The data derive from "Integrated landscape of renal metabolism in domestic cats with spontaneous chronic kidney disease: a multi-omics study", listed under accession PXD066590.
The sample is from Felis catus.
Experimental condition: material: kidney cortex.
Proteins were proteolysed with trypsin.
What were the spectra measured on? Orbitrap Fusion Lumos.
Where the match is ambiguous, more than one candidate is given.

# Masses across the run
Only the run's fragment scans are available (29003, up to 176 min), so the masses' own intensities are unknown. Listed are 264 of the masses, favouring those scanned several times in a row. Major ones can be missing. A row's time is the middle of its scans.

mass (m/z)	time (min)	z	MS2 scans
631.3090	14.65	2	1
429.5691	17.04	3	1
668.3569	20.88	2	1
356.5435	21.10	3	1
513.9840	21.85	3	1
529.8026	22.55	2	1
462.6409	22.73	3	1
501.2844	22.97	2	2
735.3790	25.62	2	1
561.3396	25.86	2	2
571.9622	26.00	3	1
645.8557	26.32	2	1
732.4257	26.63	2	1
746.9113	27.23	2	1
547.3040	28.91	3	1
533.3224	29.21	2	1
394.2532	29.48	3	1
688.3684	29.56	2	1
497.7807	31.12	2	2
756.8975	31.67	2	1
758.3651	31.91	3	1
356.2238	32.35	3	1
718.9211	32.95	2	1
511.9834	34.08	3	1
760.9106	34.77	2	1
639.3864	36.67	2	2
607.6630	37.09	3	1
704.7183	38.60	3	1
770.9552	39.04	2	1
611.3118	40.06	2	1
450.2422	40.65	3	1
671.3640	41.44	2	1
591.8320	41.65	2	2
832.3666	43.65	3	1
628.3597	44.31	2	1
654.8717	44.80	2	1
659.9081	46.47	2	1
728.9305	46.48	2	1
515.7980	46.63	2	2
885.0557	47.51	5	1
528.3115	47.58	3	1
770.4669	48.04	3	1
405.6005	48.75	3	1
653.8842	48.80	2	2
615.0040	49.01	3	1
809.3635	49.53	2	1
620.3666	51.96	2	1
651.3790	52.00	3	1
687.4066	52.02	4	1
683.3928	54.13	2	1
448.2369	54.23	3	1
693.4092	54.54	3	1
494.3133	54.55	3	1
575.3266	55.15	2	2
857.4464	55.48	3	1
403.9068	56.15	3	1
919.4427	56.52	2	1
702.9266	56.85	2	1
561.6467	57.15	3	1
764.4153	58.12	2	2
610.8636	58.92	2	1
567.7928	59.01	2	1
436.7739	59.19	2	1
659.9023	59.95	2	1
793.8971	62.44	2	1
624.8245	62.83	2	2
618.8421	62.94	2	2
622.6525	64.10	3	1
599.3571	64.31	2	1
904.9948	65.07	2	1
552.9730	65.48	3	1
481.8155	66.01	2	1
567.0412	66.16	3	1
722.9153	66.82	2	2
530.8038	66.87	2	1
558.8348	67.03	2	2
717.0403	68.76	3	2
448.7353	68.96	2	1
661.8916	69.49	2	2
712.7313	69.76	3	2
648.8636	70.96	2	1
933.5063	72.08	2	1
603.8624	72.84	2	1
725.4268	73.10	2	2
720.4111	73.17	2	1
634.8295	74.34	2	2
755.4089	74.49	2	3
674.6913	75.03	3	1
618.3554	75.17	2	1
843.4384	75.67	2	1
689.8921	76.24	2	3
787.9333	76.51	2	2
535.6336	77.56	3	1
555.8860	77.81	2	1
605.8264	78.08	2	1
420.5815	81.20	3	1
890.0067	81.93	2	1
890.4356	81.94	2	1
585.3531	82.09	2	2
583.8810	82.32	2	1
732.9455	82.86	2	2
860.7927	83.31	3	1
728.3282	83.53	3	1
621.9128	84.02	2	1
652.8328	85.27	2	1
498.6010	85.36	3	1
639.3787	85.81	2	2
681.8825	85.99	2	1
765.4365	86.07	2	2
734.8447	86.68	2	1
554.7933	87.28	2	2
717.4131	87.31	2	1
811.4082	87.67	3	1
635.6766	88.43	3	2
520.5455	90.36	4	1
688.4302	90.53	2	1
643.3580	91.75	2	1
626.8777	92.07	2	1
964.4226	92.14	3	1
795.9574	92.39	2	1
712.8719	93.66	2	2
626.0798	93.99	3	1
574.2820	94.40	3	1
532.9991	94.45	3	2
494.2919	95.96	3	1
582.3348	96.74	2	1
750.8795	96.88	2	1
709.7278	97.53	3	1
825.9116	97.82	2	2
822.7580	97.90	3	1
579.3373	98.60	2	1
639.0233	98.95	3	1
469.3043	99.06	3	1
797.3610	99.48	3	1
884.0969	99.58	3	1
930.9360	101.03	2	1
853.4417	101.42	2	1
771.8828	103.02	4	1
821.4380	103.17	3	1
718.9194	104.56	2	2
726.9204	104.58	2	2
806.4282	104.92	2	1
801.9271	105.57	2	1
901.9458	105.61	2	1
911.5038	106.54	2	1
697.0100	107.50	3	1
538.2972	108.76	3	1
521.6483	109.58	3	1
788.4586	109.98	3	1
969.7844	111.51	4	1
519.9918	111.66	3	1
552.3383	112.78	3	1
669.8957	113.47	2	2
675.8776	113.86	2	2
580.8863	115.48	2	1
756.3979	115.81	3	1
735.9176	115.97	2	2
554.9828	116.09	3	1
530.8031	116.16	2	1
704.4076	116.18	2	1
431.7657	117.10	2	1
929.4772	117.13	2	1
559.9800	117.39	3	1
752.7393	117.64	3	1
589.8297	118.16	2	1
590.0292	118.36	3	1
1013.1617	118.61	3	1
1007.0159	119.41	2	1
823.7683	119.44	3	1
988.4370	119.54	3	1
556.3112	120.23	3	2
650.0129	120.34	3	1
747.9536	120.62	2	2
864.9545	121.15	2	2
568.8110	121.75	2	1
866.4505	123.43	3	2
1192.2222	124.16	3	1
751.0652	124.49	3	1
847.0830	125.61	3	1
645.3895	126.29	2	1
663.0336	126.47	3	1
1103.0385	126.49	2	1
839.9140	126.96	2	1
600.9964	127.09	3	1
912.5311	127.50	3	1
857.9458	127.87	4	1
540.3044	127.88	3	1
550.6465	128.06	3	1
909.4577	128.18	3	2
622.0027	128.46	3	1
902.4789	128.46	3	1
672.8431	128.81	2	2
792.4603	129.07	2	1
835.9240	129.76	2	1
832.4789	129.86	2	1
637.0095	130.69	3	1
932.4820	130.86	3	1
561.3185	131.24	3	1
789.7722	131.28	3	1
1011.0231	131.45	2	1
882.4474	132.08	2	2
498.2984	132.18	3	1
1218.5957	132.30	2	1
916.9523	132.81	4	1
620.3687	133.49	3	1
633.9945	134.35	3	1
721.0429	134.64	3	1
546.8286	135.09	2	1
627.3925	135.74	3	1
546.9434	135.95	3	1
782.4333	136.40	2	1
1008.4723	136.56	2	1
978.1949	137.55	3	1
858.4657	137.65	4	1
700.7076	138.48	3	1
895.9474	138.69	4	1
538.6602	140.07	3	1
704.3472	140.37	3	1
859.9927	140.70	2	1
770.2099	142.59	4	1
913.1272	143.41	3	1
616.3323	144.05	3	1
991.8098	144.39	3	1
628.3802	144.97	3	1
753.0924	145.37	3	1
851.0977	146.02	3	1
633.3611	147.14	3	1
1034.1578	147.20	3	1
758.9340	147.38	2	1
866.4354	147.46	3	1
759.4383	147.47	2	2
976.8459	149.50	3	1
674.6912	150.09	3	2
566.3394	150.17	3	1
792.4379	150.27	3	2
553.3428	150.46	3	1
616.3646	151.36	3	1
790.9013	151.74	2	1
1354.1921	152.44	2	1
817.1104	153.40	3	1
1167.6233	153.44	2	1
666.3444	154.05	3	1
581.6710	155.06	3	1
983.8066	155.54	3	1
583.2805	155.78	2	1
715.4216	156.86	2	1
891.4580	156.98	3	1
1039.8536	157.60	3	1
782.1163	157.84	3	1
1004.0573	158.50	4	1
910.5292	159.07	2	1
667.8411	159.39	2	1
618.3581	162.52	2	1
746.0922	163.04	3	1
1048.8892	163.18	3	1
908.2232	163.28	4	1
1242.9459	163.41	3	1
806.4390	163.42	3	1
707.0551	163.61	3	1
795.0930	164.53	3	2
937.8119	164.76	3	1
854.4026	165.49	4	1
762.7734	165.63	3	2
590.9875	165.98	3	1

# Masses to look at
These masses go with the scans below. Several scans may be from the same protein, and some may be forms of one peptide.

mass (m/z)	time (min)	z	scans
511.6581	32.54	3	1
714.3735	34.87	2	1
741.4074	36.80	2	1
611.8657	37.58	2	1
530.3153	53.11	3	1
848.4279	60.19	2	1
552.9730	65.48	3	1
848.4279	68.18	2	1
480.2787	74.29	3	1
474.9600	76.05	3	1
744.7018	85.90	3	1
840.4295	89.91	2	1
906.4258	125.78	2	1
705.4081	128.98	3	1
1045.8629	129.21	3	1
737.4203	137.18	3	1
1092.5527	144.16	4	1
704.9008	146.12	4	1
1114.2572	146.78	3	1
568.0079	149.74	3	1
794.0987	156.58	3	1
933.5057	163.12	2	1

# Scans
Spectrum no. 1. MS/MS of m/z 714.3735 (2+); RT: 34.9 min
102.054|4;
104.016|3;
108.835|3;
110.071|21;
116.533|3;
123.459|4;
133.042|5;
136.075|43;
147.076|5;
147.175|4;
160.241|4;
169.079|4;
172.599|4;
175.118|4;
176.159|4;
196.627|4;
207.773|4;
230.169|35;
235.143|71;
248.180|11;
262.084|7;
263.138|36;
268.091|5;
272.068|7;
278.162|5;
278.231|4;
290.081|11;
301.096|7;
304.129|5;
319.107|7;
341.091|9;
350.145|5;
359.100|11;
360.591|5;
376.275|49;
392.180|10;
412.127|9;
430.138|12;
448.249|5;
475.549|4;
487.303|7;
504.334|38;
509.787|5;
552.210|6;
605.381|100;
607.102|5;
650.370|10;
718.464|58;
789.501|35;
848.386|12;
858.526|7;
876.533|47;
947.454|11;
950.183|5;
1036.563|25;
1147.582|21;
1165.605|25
Peak assignments:
376.275: y1+
504.334: y2+
605.381: y3+
718.464: y4+
789.501: y5+
876.533: y6+
1036.563: y7+
1165.605: y8+
263.138: b2+
392.180: b3+
552.210: b4+
487.303: y2-NH3+
858.526: y6-H2O+
235.143: a2+
262.084: int(EC(cam)-CO)
272.068: int(EC(cam)-H2O)
290.081: int(EC(cam))
301.096: int(C(cam)SA-H2O)
319.107: int(C(cam)SA)
102.054: Imm-E
133.042: Imm-C(cam)
136.075: Imm-Y
230.169: tag ion
Putative peptide: YVEC(cam)SALTQK(tmt) [high, 99%]
Protein: Cell division control protein 42 homolog (CDC42, A0ABI8AKJ9)

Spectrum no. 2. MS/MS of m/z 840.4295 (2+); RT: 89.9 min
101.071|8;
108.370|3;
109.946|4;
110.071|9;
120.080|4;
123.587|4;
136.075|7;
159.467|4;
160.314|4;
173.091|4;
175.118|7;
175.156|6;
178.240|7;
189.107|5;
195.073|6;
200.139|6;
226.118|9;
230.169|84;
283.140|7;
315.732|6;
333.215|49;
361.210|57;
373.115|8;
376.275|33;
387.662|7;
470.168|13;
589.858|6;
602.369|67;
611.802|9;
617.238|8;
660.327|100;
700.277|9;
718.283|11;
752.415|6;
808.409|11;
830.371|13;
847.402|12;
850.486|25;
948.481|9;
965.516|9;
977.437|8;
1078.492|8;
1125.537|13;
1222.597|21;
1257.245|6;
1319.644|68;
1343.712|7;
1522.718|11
Peak assignments:
376.275: y1+
602.369: y3+
850.486: y5+
965.516: y6+
1125.537: y7+
1222.597: y8+
611.802: y8++
1319.644: y9+
660.327: y9++
361.210: b1+
830.371: b5+
977.437: b6+
1078.492: b7+
948.481: y6-NH3+
333.215: a1+
373.115: int(PC(cam)D)
470.168: int(PPC(cam)D)
617.238: int(PPC(cam)DF)
718.283: int(PPC(cam)DFT)
120.080: Imm-F
230.169: tag ion
Putative peptide: (tmt)-MPPC(cam)DFTPEK(tmt) [high, 99%]
Protein: Prolactin receptor (PRLR, A0ABI7XZK8)

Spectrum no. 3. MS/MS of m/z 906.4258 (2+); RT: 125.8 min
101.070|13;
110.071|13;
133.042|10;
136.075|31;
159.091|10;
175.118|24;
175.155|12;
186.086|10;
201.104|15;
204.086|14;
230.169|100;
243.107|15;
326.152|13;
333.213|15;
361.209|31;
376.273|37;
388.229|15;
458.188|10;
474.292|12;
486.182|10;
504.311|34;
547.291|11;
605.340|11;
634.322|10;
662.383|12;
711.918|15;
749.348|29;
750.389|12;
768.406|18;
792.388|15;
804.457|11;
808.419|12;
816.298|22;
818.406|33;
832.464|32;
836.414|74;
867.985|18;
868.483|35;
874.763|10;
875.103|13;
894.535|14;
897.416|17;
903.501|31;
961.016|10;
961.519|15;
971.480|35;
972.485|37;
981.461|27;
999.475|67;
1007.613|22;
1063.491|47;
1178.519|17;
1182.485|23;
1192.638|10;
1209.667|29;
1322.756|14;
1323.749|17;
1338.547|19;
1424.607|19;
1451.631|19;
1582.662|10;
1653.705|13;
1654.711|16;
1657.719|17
Peak assignments:
175.118: y1+
388.229: y4+
1063.491: y9+
1178.519: y10+
1338.547: y11+
1451.631: y12+
361.209: b1+
474.292: b2+
634.322: b3+
749.348: b4+
1182.485: b7+
1424.607: b9+
333.213: a1+
897.416: p-H2O++
133.042: Imm-C(cam)
159.091: Imm-W
230.169: tag ion
Putative peptide: (tmt)-MLC(cam)DSWC(cam)IEAAAR [high, 99%]
Protein: Very long-chain specific acyl-CoA dehydrogenase, mitochondrial (ACADVL, A0ABI7XMS7)

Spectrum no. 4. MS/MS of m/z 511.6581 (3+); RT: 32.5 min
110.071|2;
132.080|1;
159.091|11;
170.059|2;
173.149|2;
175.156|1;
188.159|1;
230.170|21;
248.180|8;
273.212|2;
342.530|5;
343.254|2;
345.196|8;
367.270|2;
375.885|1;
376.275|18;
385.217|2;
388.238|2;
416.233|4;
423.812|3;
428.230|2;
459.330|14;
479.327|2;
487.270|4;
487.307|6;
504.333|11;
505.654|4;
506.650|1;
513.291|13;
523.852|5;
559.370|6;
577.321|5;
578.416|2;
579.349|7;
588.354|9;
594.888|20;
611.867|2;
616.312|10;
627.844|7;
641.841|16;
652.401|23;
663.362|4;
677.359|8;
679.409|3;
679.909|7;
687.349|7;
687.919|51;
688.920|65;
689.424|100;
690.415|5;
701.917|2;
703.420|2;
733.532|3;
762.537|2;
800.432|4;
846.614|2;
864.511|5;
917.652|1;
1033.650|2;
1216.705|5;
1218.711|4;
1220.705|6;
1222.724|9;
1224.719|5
Peak assignments:
376.275: y1+
733.532: y2+
367.270: y2++
846.614: y3+
423.812: y3++
917.652: y4+
459.330: y4++
523.852: y5++
559.370: y6++
594.888: y7++
345.196: b1+
416.233: b2+
487.270: b3+
616.312: b4+
687.349: b5+
800.432: b6+
579.349: b7++
388.238: a2+
505.654: p-H2O+++
230.170: tag ion
Putative peptide: (tmt)-DAAEAIK(tmt)K(tmt) [high, 99%]
Protein: Isocitrate dehydrogenase [NADP] (IDH1, A0ABI7YFB6)

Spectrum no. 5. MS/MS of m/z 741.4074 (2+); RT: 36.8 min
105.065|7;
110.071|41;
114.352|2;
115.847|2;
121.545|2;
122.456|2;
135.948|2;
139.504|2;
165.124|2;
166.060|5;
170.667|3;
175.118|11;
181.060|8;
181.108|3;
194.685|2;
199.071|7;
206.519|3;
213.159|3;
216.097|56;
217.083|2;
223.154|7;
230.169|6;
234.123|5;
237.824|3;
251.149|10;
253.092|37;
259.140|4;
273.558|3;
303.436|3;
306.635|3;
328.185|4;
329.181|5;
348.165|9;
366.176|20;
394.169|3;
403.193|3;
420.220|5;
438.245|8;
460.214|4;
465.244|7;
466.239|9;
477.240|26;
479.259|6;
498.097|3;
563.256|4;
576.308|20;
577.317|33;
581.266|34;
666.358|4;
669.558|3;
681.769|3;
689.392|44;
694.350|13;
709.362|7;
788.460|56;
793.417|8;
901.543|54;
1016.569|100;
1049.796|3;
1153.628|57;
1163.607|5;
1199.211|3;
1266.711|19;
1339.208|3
Peak assignments: nothing assigned
Putative peptide: no reliable match

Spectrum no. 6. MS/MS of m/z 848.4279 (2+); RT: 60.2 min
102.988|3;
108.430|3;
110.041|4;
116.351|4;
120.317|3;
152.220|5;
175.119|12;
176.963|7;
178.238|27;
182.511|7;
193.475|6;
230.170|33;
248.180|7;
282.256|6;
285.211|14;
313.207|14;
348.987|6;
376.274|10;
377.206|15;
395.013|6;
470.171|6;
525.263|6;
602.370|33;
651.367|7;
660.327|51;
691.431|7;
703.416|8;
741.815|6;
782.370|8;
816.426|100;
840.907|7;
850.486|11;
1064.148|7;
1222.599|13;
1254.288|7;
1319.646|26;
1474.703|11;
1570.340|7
Relative to scan 2, this peptide measures about 16.00 Da heavier. Recurring here: scan 2's y1+, y3+, y5+, y8+, y9+ and y9++. Shifted by that mass: scan 2's b1+ to 377.206.
Peak assignments:
376.274: y1+
602.370: y3+
703.416: y4+
850.486: y5+
1222.599: y8+
1319.646: y9+
660.327: y9++
377.206: b1+
782.370: b5-CH4SO+
816.426: p-CH4SO++
470.171: int(PPC(cam)D)
230.170: tag ion
Putative peptide: (tmt)-M(ox)PPC(cam)DFTPEK(tmt) [high, 99%]
Protein: Prolactin receptor (PRLR, A0ABI7XZK8)

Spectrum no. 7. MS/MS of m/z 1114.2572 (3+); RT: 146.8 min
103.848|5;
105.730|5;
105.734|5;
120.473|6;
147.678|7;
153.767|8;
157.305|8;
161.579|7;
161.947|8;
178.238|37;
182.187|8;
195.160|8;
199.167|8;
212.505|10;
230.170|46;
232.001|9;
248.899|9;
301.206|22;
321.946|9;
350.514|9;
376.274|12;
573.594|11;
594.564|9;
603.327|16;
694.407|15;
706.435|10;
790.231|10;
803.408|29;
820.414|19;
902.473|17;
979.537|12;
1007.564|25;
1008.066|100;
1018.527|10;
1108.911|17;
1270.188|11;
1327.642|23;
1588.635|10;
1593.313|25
Peak assignments:
376.274: y1+
694.407: y5+
979.537: y8+
1007.564: y18++
301.206: b1+
603.327: b4+
803.408: b6+
902.473: b7+
1327.642: b10+
820.414: b13++
230.170: tag ion
Putative peptide: (tmt)-ASNTAEVYFDGVRVPAENVLGEVGGGFK(tmt) [fairly high, 90%]
Protein: Very long-chain specific acyl-CoA dehydrogenase, mitochondrial (ACADVL, A0ABI7XMS7)

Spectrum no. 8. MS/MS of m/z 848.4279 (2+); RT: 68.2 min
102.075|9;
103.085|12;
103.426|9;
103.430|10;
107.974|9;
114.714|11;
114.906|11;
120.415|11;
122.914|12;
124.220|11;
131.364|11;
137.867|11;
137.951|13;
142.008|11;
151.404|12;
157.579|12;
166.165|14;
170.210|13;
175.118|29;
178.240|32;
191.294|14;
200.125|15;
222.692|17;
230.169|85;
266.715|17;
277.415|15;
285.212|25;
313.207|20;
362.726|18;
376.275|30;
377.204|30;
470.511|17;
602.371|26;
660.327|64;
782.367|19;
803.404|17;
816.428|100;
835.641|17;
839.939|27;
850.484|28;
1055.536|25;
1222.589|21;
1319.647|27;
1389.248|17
Same precursor as scan 6, but 8 min later. Recurring here: scan 6's b1+, y1+, y3+, y5+, y8+, y9+ and y9++.
Peak assignments:
376.275: y1+
602.371: y3+
850.484: y5+
1222.589: y8+
1319.647: y9+
660.327: y9++
377.204: b1+
782.367: b5-CH4SO+
816.428: p-CH4SO++
230.169: tag ion
Putative peptide: (tmt)-M(ox)PPC(cam)DFTPEK(tmt) [high, 99%]
Protein: Prolactin receptor (PRLR, A0ABI7XZK8)

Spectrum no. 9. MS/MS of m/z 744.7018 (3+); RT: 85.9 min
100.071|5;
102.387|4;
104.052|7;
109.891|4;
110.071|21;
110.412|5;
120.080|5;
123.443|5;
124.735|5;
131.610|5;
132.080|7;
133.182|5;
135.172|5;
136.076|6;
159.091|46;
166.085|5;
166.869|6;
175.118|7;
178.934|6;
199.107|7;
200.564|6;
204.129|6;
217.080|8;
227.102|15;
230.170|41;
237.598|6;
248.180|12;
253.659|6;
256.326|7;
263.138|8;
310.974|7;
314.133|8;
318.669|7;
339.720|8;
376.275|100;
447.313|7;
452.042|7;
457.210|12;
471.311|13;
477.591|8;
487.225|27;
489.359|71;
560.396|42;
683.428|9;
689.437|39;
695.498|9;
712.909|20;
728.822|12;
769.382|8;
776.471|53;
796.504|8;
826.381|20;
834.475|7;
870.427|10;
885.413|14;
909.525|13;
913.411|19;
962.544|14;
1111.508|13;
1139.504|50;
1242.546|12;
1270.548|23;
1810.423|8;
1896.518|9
Peak assignments:
376.275: y1+
489.359: y2+
560.396: y3+
689.437: y4+
776.471: y5+
962.544: y6+
487.225: b4+
826.381: b8+
913.411: b9+
457.210: b9++
1139.504: b11+
1270.548: b12+
728.822: b13++
885.413: a9+
1111.508: a11+
1242.546: a12+
199.107: int(PE-CO)
217.080: int(SE)
227.102: int(PE)
314.133: int(SPE)
104.052: Imm-M
159.091: Imm-W
230.170: tag ion
Putative peptide: DNTRPGANSPEMWSEAIK(tmt) [high, 99%]
Protein: ATP-dependent RNA helicase (DDX1, A0ABI7X6H9)

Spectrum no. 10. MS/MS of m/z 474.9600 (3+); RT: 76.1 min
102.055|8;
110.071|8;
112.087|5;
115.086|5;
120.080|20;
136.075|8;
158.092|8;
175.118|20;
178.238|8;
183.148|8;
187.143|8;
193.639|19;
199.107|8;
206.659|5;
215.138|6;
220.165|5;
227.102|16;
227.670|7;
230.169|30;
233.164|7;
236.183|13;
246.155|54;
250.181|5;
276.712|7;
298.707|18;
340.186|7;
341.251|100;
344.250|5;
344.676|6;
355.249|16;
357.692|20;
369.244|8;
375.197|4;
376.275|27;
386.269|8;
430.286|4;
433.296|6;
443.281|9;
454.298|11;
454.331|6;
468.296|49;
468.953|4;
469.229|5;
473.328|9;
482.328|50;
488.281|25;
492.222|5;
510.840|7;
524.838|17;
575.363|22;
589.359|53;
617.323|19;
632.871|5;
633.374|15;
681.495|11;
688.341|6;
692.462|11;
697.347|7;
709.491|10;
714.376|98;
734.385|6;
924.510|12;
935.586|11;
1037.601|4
Peak assignments:
175.118: y1+
246.155: y2+
375.197: y3+
488.281: y4+
617.323: y5+
714.376: y6+
357.692: y6++
924.510: y8+
1037.601: y9+
386.269: b1+
193.639: b1++
250.181: b2++
298.707: b3++
709.491: b4+
355.249: b4++
935.586: b6+
468.296: b6++
524.838: b7++
589.359: b8++
158.092: y1-NH3+
697.347: y6-NH3+
482.328: b2-NH3+
692.462: b4-NH3+
681.495: a4+
468.953: p-H2O+++
199.107: int(PE-CO)
227.102: int(PE)
340.186: int(IPE)
469.229: int(PELE)
102.055: Imm-E
112.087: Imm-R-NH3
230.169: tag ion
Putative peptide: (tmt)-RIPIPELEAR [high, 99%]
Protein: Mitochondrial-processing peptidase subunit beta (PMPCB, A0ABI7XW46)

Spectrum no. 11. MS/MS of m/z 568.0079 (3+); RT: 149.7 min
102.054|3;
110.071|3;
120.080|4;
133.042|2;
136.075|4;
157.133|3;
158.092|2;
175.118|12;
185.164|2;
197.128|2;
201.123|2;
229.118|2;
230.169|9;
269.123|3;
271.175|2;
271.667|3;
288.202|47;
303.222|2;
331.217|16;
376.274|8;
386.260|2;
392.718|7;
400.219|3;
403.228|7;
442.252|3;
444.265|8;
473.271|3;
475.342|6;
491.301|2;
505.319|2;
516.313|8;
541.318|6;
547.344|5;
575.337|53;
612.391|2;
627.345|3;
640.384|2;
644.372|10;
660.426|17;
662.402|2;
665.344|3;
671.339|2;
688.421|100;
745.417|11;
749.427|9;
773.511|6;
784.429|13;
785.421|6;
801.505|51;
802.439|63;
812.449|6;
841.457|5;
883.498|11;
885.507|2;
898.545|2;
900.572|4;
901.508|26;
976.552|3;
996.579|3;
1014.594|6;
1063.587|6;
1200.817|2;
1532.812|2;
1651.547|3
Peak assignments:
175.118: y1+
288.202: y2+
403.228: y3+
516.313: y4+
644.372: y5+
745.417: y6+
802.439: y7+
901.508: y8+
1014.594: y9+
331.217: b1+
575.337: b3+
688.421: b4+
801.505: b5+
900.572: b6+
158.092: y1-NH3+
271.175: y2-NH3+
627.345: y5-NH3+
784.429: y7-H2O+
392.718: y7-H2O++
883.498: y8-H2O+
442.252: y8-H2O++
996.579: y9-H2O+
303.222: a1+
547.344: a3+
660.426: a4+
773.511: a5+
201.123: int(ID-CO)
229.118: int(ID)
400.219: int(GTQI)
120.080: Imm-F
230.169: tag ion
Putative peptide: (tmt)-TPFLLVGTQIDLR [high, 99%]
Protein: Cell division control protein 42 homolog (CDC42, A0ABI8AKJ9)

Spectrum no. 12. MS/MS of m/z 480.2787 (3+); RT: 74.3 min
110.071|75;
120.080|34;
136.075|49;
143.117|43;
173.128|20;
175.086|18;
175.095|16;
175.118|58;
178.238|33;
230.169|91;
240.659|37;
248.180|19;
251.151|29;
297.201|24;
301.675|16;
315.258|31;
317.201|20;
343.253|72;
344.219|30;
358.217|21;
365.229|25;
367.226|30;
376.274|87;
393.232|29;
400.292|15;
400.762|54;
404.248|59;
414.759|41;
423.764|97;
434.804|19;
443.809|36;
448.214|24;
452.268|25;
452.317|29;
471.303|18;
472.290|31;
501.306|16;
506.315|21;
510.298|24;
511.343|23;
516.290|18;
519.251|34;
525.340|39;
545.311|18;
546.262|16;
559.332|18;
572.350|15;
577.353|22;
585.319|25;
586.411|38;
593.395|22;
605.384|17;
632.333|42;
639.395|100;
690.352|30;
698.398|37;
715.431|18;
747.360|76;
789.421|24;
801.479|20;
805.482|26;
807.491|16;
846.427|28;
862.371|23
Peak assignments:
175.118: y1+
448.214: y4+
519.251: y5+
632.333: y6+
747.360: y7+
846.427: y8+
343.253: b1+
240.659: b2++
593.395: b3+
297.201: b3++
807.491: b5+
404.248: b5++
559.332: b9-H2O++
315.258: a1+
452.317: a2+
110.071: Imm-H
230.169: tag ion
Putative peptide: (tmt)-IHLVDLAGSER [low, 50%]; alternatively (tmt)-LHLVDLAGSER [low, 50%]
Mass alone cannot separate the I and L versions.
Protein: Kinesin motor domain-containing protein (KIF16B, A0ABI7VXY3)

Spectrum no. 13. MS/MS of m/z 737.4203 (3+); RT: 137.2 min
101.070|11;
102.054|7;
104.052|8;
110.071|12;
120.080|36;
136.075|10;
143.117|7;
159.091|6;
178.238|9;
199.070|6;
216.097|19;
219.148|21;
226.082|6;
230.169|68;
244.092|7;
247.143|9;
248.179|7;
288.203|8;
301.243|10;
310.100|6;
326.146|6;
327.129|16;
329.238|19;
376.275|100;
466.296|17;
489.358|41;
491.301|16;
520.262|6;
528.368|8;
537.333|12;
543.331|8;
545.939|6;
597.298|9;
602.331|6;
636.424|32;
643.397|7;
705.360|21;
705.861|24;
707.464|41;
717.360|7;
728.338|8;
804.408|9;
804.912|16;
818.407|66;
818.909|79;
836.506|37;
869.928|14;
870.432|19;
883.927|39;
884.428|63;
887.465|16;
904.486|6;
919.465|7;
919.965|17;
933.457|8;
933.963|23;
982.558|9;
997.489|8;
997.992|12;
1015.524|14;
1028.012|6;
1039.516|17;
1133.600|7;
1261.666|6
Peak assignments: nothing assigned
Putative peptide: no confident match

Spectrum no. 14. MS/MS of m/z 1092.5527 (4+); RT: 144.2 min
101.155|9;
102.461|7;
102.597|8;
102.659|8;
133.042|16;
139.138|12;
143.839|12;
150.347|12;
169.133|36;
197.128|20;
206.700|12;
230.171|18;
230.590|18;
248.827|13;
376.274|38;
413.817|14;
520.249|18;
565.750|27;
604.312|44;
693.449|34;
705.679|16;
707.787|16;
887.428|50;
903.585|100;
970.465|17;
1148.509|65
Peak assignments:
376.274: y1+
693.449: y4+
903.585: y6+
604.312: b4+
887.428: b7+
1148.509: b9+
970.465: b8-H2O+
169.133: int(PV-CO)
197.128: int(PV)
133.042: Imm-C(cam)
230.171: tag ion
Putative peptide: (tmt)-EASSPGETC(cam)PVLVEC(cam)EDGGC(cam)FPAHHVIVTVPLGFLK(tmt) [low, 60%]
Protein: Amine oxidase domain-containing protein (PAOX, A0ABI7X9X9), if the peptide is right

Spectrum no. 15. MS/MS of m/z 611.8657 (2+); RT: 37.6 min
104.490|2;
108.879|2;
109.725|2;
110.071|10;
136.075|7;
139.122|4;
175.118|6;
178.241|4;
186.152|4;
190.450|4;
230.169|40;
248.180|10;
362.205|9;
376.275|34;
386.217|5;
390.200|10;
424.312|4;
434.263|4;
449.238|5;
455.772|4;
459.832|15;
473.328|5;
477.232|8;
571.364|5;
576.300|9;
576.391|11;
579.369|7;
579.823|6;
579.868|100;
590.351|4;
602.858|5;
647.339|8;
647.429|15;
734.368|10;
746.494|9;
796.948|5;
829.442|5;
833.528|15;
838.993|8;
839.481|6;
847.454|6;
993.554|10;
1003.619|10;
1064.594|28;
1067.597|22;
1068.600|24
Peak assignments:
376.275: y1+
576.391: y3+
647.429: y4+
746.494: y5+
833.528: y6+
390.200: b1+
477.232: b2+
576.300: b3+
647.339: b4+
734.368: b5+
847.454: b6+
829.442: b6-H2O+
362.205: a1+
449.238: a2+
602.858: p-H2O++
230.169: tag ion
Putative peptide: (tmt)-C(cam)SVASIK(tmt) [high, 99%]
Protein: Eukaryotic translation initiation factor 2 subunit 2 (EIF2S2, A0ABI8A9Q1)

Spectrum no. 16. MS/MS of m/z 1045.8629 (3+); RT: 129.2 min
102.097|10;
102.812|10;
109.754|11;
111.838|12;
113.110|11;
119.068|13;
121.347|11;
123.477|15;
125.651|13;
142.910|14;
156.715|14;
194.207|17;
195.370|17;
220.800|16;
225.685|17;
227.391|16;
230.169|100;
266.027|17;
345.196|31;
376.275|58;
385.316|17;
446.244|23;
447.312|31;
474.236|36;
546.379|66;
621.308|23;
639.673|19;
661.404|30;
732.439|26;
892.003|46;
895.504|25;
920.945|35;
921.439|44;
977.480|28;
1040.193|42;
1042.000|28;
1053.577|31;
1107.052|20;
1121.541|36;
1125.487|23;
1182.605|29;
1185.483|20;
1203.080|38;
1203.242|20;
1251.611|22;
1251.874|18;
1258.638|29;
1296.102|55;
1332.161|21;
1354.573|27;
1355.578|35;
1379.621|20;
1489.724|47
Peak assignments:
376.275: y1+
447.312: y2+
546.379: y3+
661.404: y4+
732.439: y5+
895.504: y6+
1053.577: y8+
1182.605: y9+
345.196: b1+
474.236: b2+
621.308: b3+
1354.573: b10+
920.945: b12++
977.480: b13++
1042.000: b14++
446.244: a2+
1040.193: p-NH3+++
230.169: tag ion
921.439: b12++ iso1
1355.578: b10+ iso1
Putative peptide: (tmt)-DEFTNTC(cam)AADK(tmt)EIESAYADVAK(tmt) [high, 99%]
Protein: Chloride intracellular channel protein (CLIC5, A0ABI7Z8C3)

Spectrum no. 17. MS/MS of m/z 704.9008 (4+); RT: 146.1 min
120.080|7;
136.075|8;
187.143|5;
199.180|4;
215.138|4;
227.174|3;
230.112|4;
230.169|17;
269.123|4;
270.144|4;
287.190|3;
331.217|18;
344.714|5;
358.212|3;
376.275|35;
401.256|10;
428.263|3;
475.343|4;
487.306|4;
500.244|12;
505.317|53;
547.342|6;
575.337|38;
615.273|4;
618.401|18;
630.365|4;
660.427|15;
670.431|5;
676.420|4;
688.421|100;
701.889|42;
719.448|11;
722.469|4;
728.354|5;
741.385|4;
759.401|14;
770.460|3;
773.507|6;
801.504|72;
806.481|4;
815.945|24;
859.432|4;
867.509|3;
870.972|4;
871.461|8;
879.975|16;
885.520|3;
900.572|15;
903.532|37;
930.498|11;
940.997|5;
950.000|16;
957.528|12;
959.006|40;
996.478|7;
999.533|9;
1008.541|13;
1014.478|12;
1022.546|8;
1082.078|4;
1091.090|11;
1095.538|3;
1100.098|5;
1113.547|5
Relative to scan 11, the neutral mass is about 1114.57 Da heavier. Shared peaks include scan 11's b1+, b3+, b4+, b5+ and b6+.
Peak assignments:
376.275: y1+
505.317: y2+
618.401: y3+
719.448: y4+
806.481: y5+
903.532: y6+
701.889: y10++
759.401: y11++
815.945: y12++
879.975: y13++
930.498: y14++
959.006: y15++
1008.541: y16++
331.217: b1+
575.337: b3+
688.421: b4+
801.504: b5+
900.572: b6+
957.528: b15++
1100.098: b18++
487.306: y2-H2O+
885.520: y6-H2O+
870.972: y13-H2O++
871.461: y13-NH3++
950.000: y15-H2O++
999.533: y16-H2O++
1091.090: b18-H2O++
547.342: a3+
660.427: a4+
773.507: a5+
187.143: int(TI-CO)
199.180: int(LL-CO)
215.138: int(TI)
227.174: int(LL)
230.112: int(TQ)
358.212: int(PFL)
500.244: int(DLRD)
120.080: Imm-F
230.169: tag ion
Putative peptide: (tmt)-TPFLLVGTQIDLRDDPSTIEK(tmt) [high, 99%]
Protein: Cell division control protein 42 homolog (CDC42, A0ABI8AKJ9)

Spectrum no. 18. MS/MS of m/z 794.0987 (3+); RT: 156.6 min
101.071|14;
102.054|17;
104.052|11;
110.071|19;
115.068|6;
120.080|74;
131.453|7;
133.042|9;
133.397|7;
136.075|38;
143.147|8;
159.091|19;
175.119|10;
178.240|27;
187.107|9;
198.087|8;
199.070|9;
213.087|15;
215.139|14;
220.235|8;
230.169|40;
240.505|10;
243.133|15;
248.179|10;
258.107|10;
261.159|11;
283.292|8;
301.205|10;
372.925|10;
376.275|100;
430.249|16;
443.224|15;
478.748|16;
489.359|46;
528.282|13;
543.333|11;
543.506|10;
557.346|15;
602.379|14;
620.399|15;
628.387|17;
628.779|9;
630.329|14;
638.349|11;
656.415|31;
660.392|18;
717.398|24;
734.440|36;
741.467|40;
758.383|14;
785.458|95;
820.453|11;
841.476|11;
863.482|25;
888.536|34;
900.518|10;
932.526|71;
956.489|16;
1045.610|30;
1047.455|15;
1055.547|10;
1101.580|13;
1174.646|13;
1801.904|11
Peak assignments:
376.275: y1+
489.359: y2+
620.399: y3+
734.440: y4+
863.482: y5+
301.205: b1+
430.249: b2+
543.333: b3+
656.415: b4+
785.458: b5+
932.526: b6+
1045.610: b7+
1174.646: b8+
1101.580: y7-H2O+
215.139: int(EL-CO)
243.133: int(EL)
258.107: int(QE)
261.159: int(FL)
101.071: Imm-Q
102.054: Imm-E
104.052: Imm-M
120.080: Imm-F
230.169: tag ion
Putative peptide: (tmt)-AELLEFLESQQENMIK(tmt) [high, 99%]
Protein: J domain-containing protein (DNAJC13, A0ABI8A840)

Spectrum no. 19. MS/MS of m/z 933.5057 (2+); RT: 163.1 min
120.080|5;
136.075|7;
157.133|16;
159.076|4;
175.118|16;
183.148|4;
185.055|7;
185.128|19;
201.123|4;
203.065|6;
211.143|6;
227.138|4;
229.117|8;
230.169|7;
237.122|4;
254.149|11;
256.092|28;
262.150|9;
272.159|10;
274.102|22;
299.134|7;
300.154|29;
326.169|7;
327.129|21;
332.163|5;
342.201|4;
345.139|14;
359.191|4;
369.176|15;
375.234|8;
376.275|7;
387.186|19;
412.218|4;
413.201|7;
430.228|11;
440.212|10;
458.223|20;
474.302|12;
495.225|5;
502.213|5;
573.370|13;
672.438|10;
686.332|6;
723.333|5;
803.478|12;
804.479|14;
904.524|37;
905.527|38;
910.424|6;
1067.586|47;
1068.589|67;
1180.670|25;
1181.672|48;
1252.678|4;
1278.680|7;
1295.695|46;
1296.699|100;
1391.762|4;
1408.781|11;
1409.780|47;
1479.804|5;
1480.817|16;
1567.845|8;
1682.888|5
Peak assignments:
175.118: y1+
262.150: y2+
375.234: y3+
474.302: y4+
573.370: y5+
672.438: y6+
803.478: y7+
904.524: y8+
1067.586: y9+
1180.670: y10+
1295.695: y11+
1408.781: y12+
1479.804: y13+
185.128: b2+
300.154: b3+
387.186: b4+
458.223: b5+
686.332: b7+
1278.680: y11-NH3+
1391.762: y12-NH3+
369.176: b4-H2O+
440.212: b5-H2O+
157.133: a2+
272.159: a3+
359.191: a4+
430.228: a5+
159.076: int(SA)
185.055: int(DS-H2O)
201.123: int(LS)
203.065: int(DS)
229.117: int(ID)
256.092: int(ADS-H2O)
274.102: int(ADS)
332.163: int(TMV)
342.201: int(IDL)
345.139: int(ADSA)
495.225: int(YTMV)
136.075: Imm-Y
905.527: y8+ iso1
Putative peptide: LADSAIDLYTMVVVLSR [high, 99%]
Protein: Very long-chain specific acyl-CoA dehydrogenase, mitochondrial (ACADVL, A0ABI7XMS7)

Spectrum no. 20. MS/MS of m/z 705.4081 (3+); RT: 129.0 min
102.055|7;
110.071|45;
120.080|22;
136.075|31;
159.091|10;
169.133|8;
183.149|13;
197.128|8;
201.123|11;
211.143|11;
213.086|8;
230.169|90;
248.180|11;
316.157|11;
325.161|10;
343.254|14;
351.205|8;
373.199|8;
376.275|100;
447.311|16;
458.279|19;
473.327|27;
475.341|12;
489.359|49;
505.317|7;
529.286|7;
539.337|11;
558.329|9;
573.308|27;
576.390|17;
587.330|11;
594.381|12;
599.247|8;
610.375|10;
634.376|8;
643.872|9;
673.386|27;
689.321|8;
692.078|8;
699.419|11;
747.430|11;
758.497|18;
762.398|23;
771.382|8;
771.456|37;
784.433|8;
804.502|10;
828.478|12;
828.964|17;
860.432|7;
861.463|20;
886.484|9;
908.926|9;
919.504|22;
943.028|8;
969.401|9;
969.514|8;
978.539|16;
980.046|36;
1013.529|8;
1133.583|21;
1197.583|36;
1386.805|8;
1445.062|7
Peak assignments:
376.275: y1+
447.311: y2+
594.381: y3+
828.478: y5+
771.456: y9++
828.964: y10++
886.484: y11++
343.254: b1+
458.279: b2+
573.308: b3+
587.330: b6++
643.872: b7++
861.463: b11-NH3++
102.055: Imm-E
120.080: Imm-F
230.169: tag ion
Putative peptide: (tmt)-LDN(deam)NK(tmt)ELSFFAK(tmt) [high, 98%]
Protein: Isocitrate dehydrogenase [NADP] (IDH1, A0ABI7YFB6)

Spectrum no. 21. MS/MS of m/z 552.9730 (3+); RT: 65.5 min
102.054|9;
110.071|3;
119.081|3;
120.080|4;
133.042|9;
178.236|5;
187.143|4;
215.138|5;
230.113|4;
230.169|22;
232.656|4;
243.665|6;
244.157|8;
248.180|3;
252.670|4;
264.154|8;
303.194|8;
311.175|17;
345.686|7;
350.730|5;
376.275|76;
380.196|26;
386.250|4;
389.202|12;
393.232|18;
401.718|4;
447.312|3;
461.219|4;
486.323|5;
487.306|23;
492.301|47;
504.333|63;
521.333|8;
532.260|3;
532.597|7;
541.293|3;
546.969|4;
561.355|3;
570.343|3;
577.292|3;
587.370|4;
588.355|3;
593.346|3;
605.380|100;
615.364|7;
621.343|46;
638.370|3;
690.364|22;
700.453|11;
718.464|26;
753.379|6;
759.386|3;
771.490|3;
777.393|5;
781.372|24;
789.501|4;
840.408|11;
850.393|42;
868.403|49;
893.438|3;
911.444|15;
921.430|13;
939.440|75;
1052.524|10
Against scan 1, the neutral mass is about 229.16 Da heavier. The peaks in common include that scan's y1+, y2+, y3+, y4+ and y5+. Shifted by that mass: that scan's b2+ to 492.301, b3+ to 621.343, b4+ to 781.372.
Peak assignments:
376.275: y1+
504.333: y2+
252.670: y2++
605.380: y3+
303.194: y3++
718.464: y4+
789.501: y5+
393.232: b1+
492.301: b2+
621.343: b3+
781.372: b4+
868.403: b5+
939.440: b6+
1052.524: b7+
486.323: y2-H2O+
487.306: y2-NH3+
244.157: y2-NH3++
587.370: y3-H2O+
588.355: y3-NH3+
700.453: y4-H2O+
350.730: y4-H2O++
771.490: y5-H2O+
386.250: y5-H2O++
850.393: b5-H2O+
921.430: b6-H2O+
593.346: a3+
753.379: a4+
840.408: a5+
911.444: a6+
546.969: p-H2O+++
187.143: int(LT-CO)
215.138: int(LT)
230.113: int(TQ)
102.054: Imm-E
133.042: Imm-C(cam)
230.169: tag ion
Putative peptide: (tmt)-YVEC(cam)SALTQK(tmt) [high, 99%]
Protein: Cell division control protein 42 homolog (CDC42, A0ABI8AKJ9)

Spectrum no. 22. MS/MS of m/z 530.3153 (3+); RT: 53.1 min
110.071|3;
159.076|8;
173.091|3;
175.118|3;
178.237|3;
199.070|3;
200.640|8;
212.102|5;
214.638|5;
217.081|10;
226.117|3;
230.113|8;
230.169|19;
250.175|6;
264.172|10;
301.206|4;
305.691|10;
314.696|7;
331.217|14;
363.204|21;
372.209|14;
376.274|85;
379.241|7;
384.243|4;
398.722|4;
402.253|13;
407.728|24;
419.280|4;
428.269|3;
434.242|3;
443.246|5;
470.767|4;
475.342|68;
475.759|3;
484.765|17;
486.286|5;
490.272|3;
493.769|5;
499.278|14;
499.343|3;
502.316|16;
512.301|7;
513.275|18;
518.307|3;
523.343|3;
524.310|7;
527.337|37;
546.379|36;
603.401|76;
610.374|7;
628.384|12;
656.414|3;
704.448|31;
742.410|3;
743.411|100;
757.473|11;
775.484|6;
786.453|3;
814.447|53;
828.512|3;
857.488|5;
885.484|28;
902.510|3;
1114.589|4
Peak assignments:
376.274: y1+
475.342: y2+
546.379: y3+
603.401: y4+
704.448: y5+
775.484: y6+
331.217: b1+
428.269: b2+
527.337: b3+
628.384: b4+
743.411: b5+
814.447: b6+
885.484: b7+
1114.589: b10+
757.473: y6-H2O+
379.241: y6-H2O++
828.512: y7-H2O+
610.374: b4-H2O+
499.343: a3+
786.453: a6+
857.488: a7+
524.310: p-H2O+++
159.076: int(TG)
173.091: int(AT)
199.070: int(TD-H2O)
212.102: int(ATG-H2O)
217.081: int(TD)
230.113: int(ATG)
230.169: tag ion
Putative peptide: (tmt)-TPVTDAATGAVK(tmt) [high, 99%]
Protein: Very long-chain specific acyl-CoA dehydrogenase, mitochondrial (ACADVL, A0ABI7XMS7)

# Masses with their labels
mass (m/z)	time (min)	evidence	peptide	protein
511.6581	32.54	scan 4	(tmt)-DAAEAIK(tmt)K(tmt)	IDH1
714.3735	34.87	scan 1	YVEC(cam)SALTQK(tmt)	CDC42
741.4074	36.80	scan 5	not assigned	-
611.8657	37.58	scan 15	(tmt)-C(cam)SVASIK(tmt)	EIF2S2
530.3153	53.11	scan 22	(tmt)-TPVTDAATGAVK(tmt)	ACADVL
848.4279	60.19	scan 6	(tmt)-M(ox)PPC(cam)DFTPEK(tmt)	PRLR
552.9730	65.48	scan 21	(tmt)-YVEC(cam)SALTQK(tmt)	CDC42
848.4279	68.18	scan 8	(tmt)-M(ox)PPC(cam)DFTPEK(tmt)	PRLR
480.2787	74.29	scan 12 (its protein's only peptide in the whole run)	(tmt)-IHLVDLAGSER (I or L uncertain)	KIF16B (rests on one peptide)
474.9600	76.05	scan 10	(tmt)-RIPIPELEAR	PMPCB
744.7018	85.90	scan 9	DNTRPGANSPEMWSEAIK(tmt)	DDX1
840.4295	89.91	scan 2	(tmt)-MPPC(cam)DFTPEK(tmt)	PRLR
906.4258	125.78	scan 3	(tmt)-MLC(cam)DSWC(cam)IEAAAR	ACADVL
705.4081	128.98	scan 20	(tmt)-LDN(deam)NK(tmt)ELSFFAK(tmt)	IDH1
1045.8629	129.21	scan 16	(tmt)-DEFTNTC(cam)AADK(tmt)EIESAYADVAK(tmt)	CLIC5
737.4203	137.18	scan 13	not assigned	-
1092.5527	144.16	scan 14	(tmt)-EASSPGETC(cam)PVLVEC(cam)EDGGC(cam)FPAHHVIVTVPLGFLK(tmt) (uncertain)	PAOX, if the peptide is right
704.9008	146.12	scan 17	(tmt)-TPFLLVGTQIDLRDDPSTIEK(tmt)	CDC42
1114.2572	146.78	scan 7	(tmt)-ASNTAEVYFDGVRVPAENVLGEVGGGFK(tmt)	ACADVL
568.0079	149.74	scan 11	(tmt)-TPFLLVGTQIDLR	CDC42
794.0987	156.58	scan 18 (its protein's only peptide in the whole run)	(tmt)-AELLEFLESQQENMIK(tmt)	DNAJC13 (rests on one peptide)
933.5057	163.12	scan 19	LADSAIDLYTMVVVLSR	ACADVL

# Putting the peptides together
- Scans 1, 11, 17 and 21: 3 peptides of Cell division control protein 42 homolog (CDC42, A0ABI8AKJ9). These scans cover residues 108-128 and 154-163 of its 198 residues.
- Scans 3, 7, 19 and 22: 4 peptides of Very long-chain specific acyl-CoA dehydrogenase, mitochondrial (ACADVL, A0ABI7XMS7). These scans cover residues 265-276, 304-331, 568-584 and 601-613 of its 655 residues.
- Scans 4 and 20: 2 peptides of Isocitrate dehydrogenase [NADP] (IDH1, A0ABI7YFB6). These scans cover residues 59-66 and 357-368 of its 425 residues.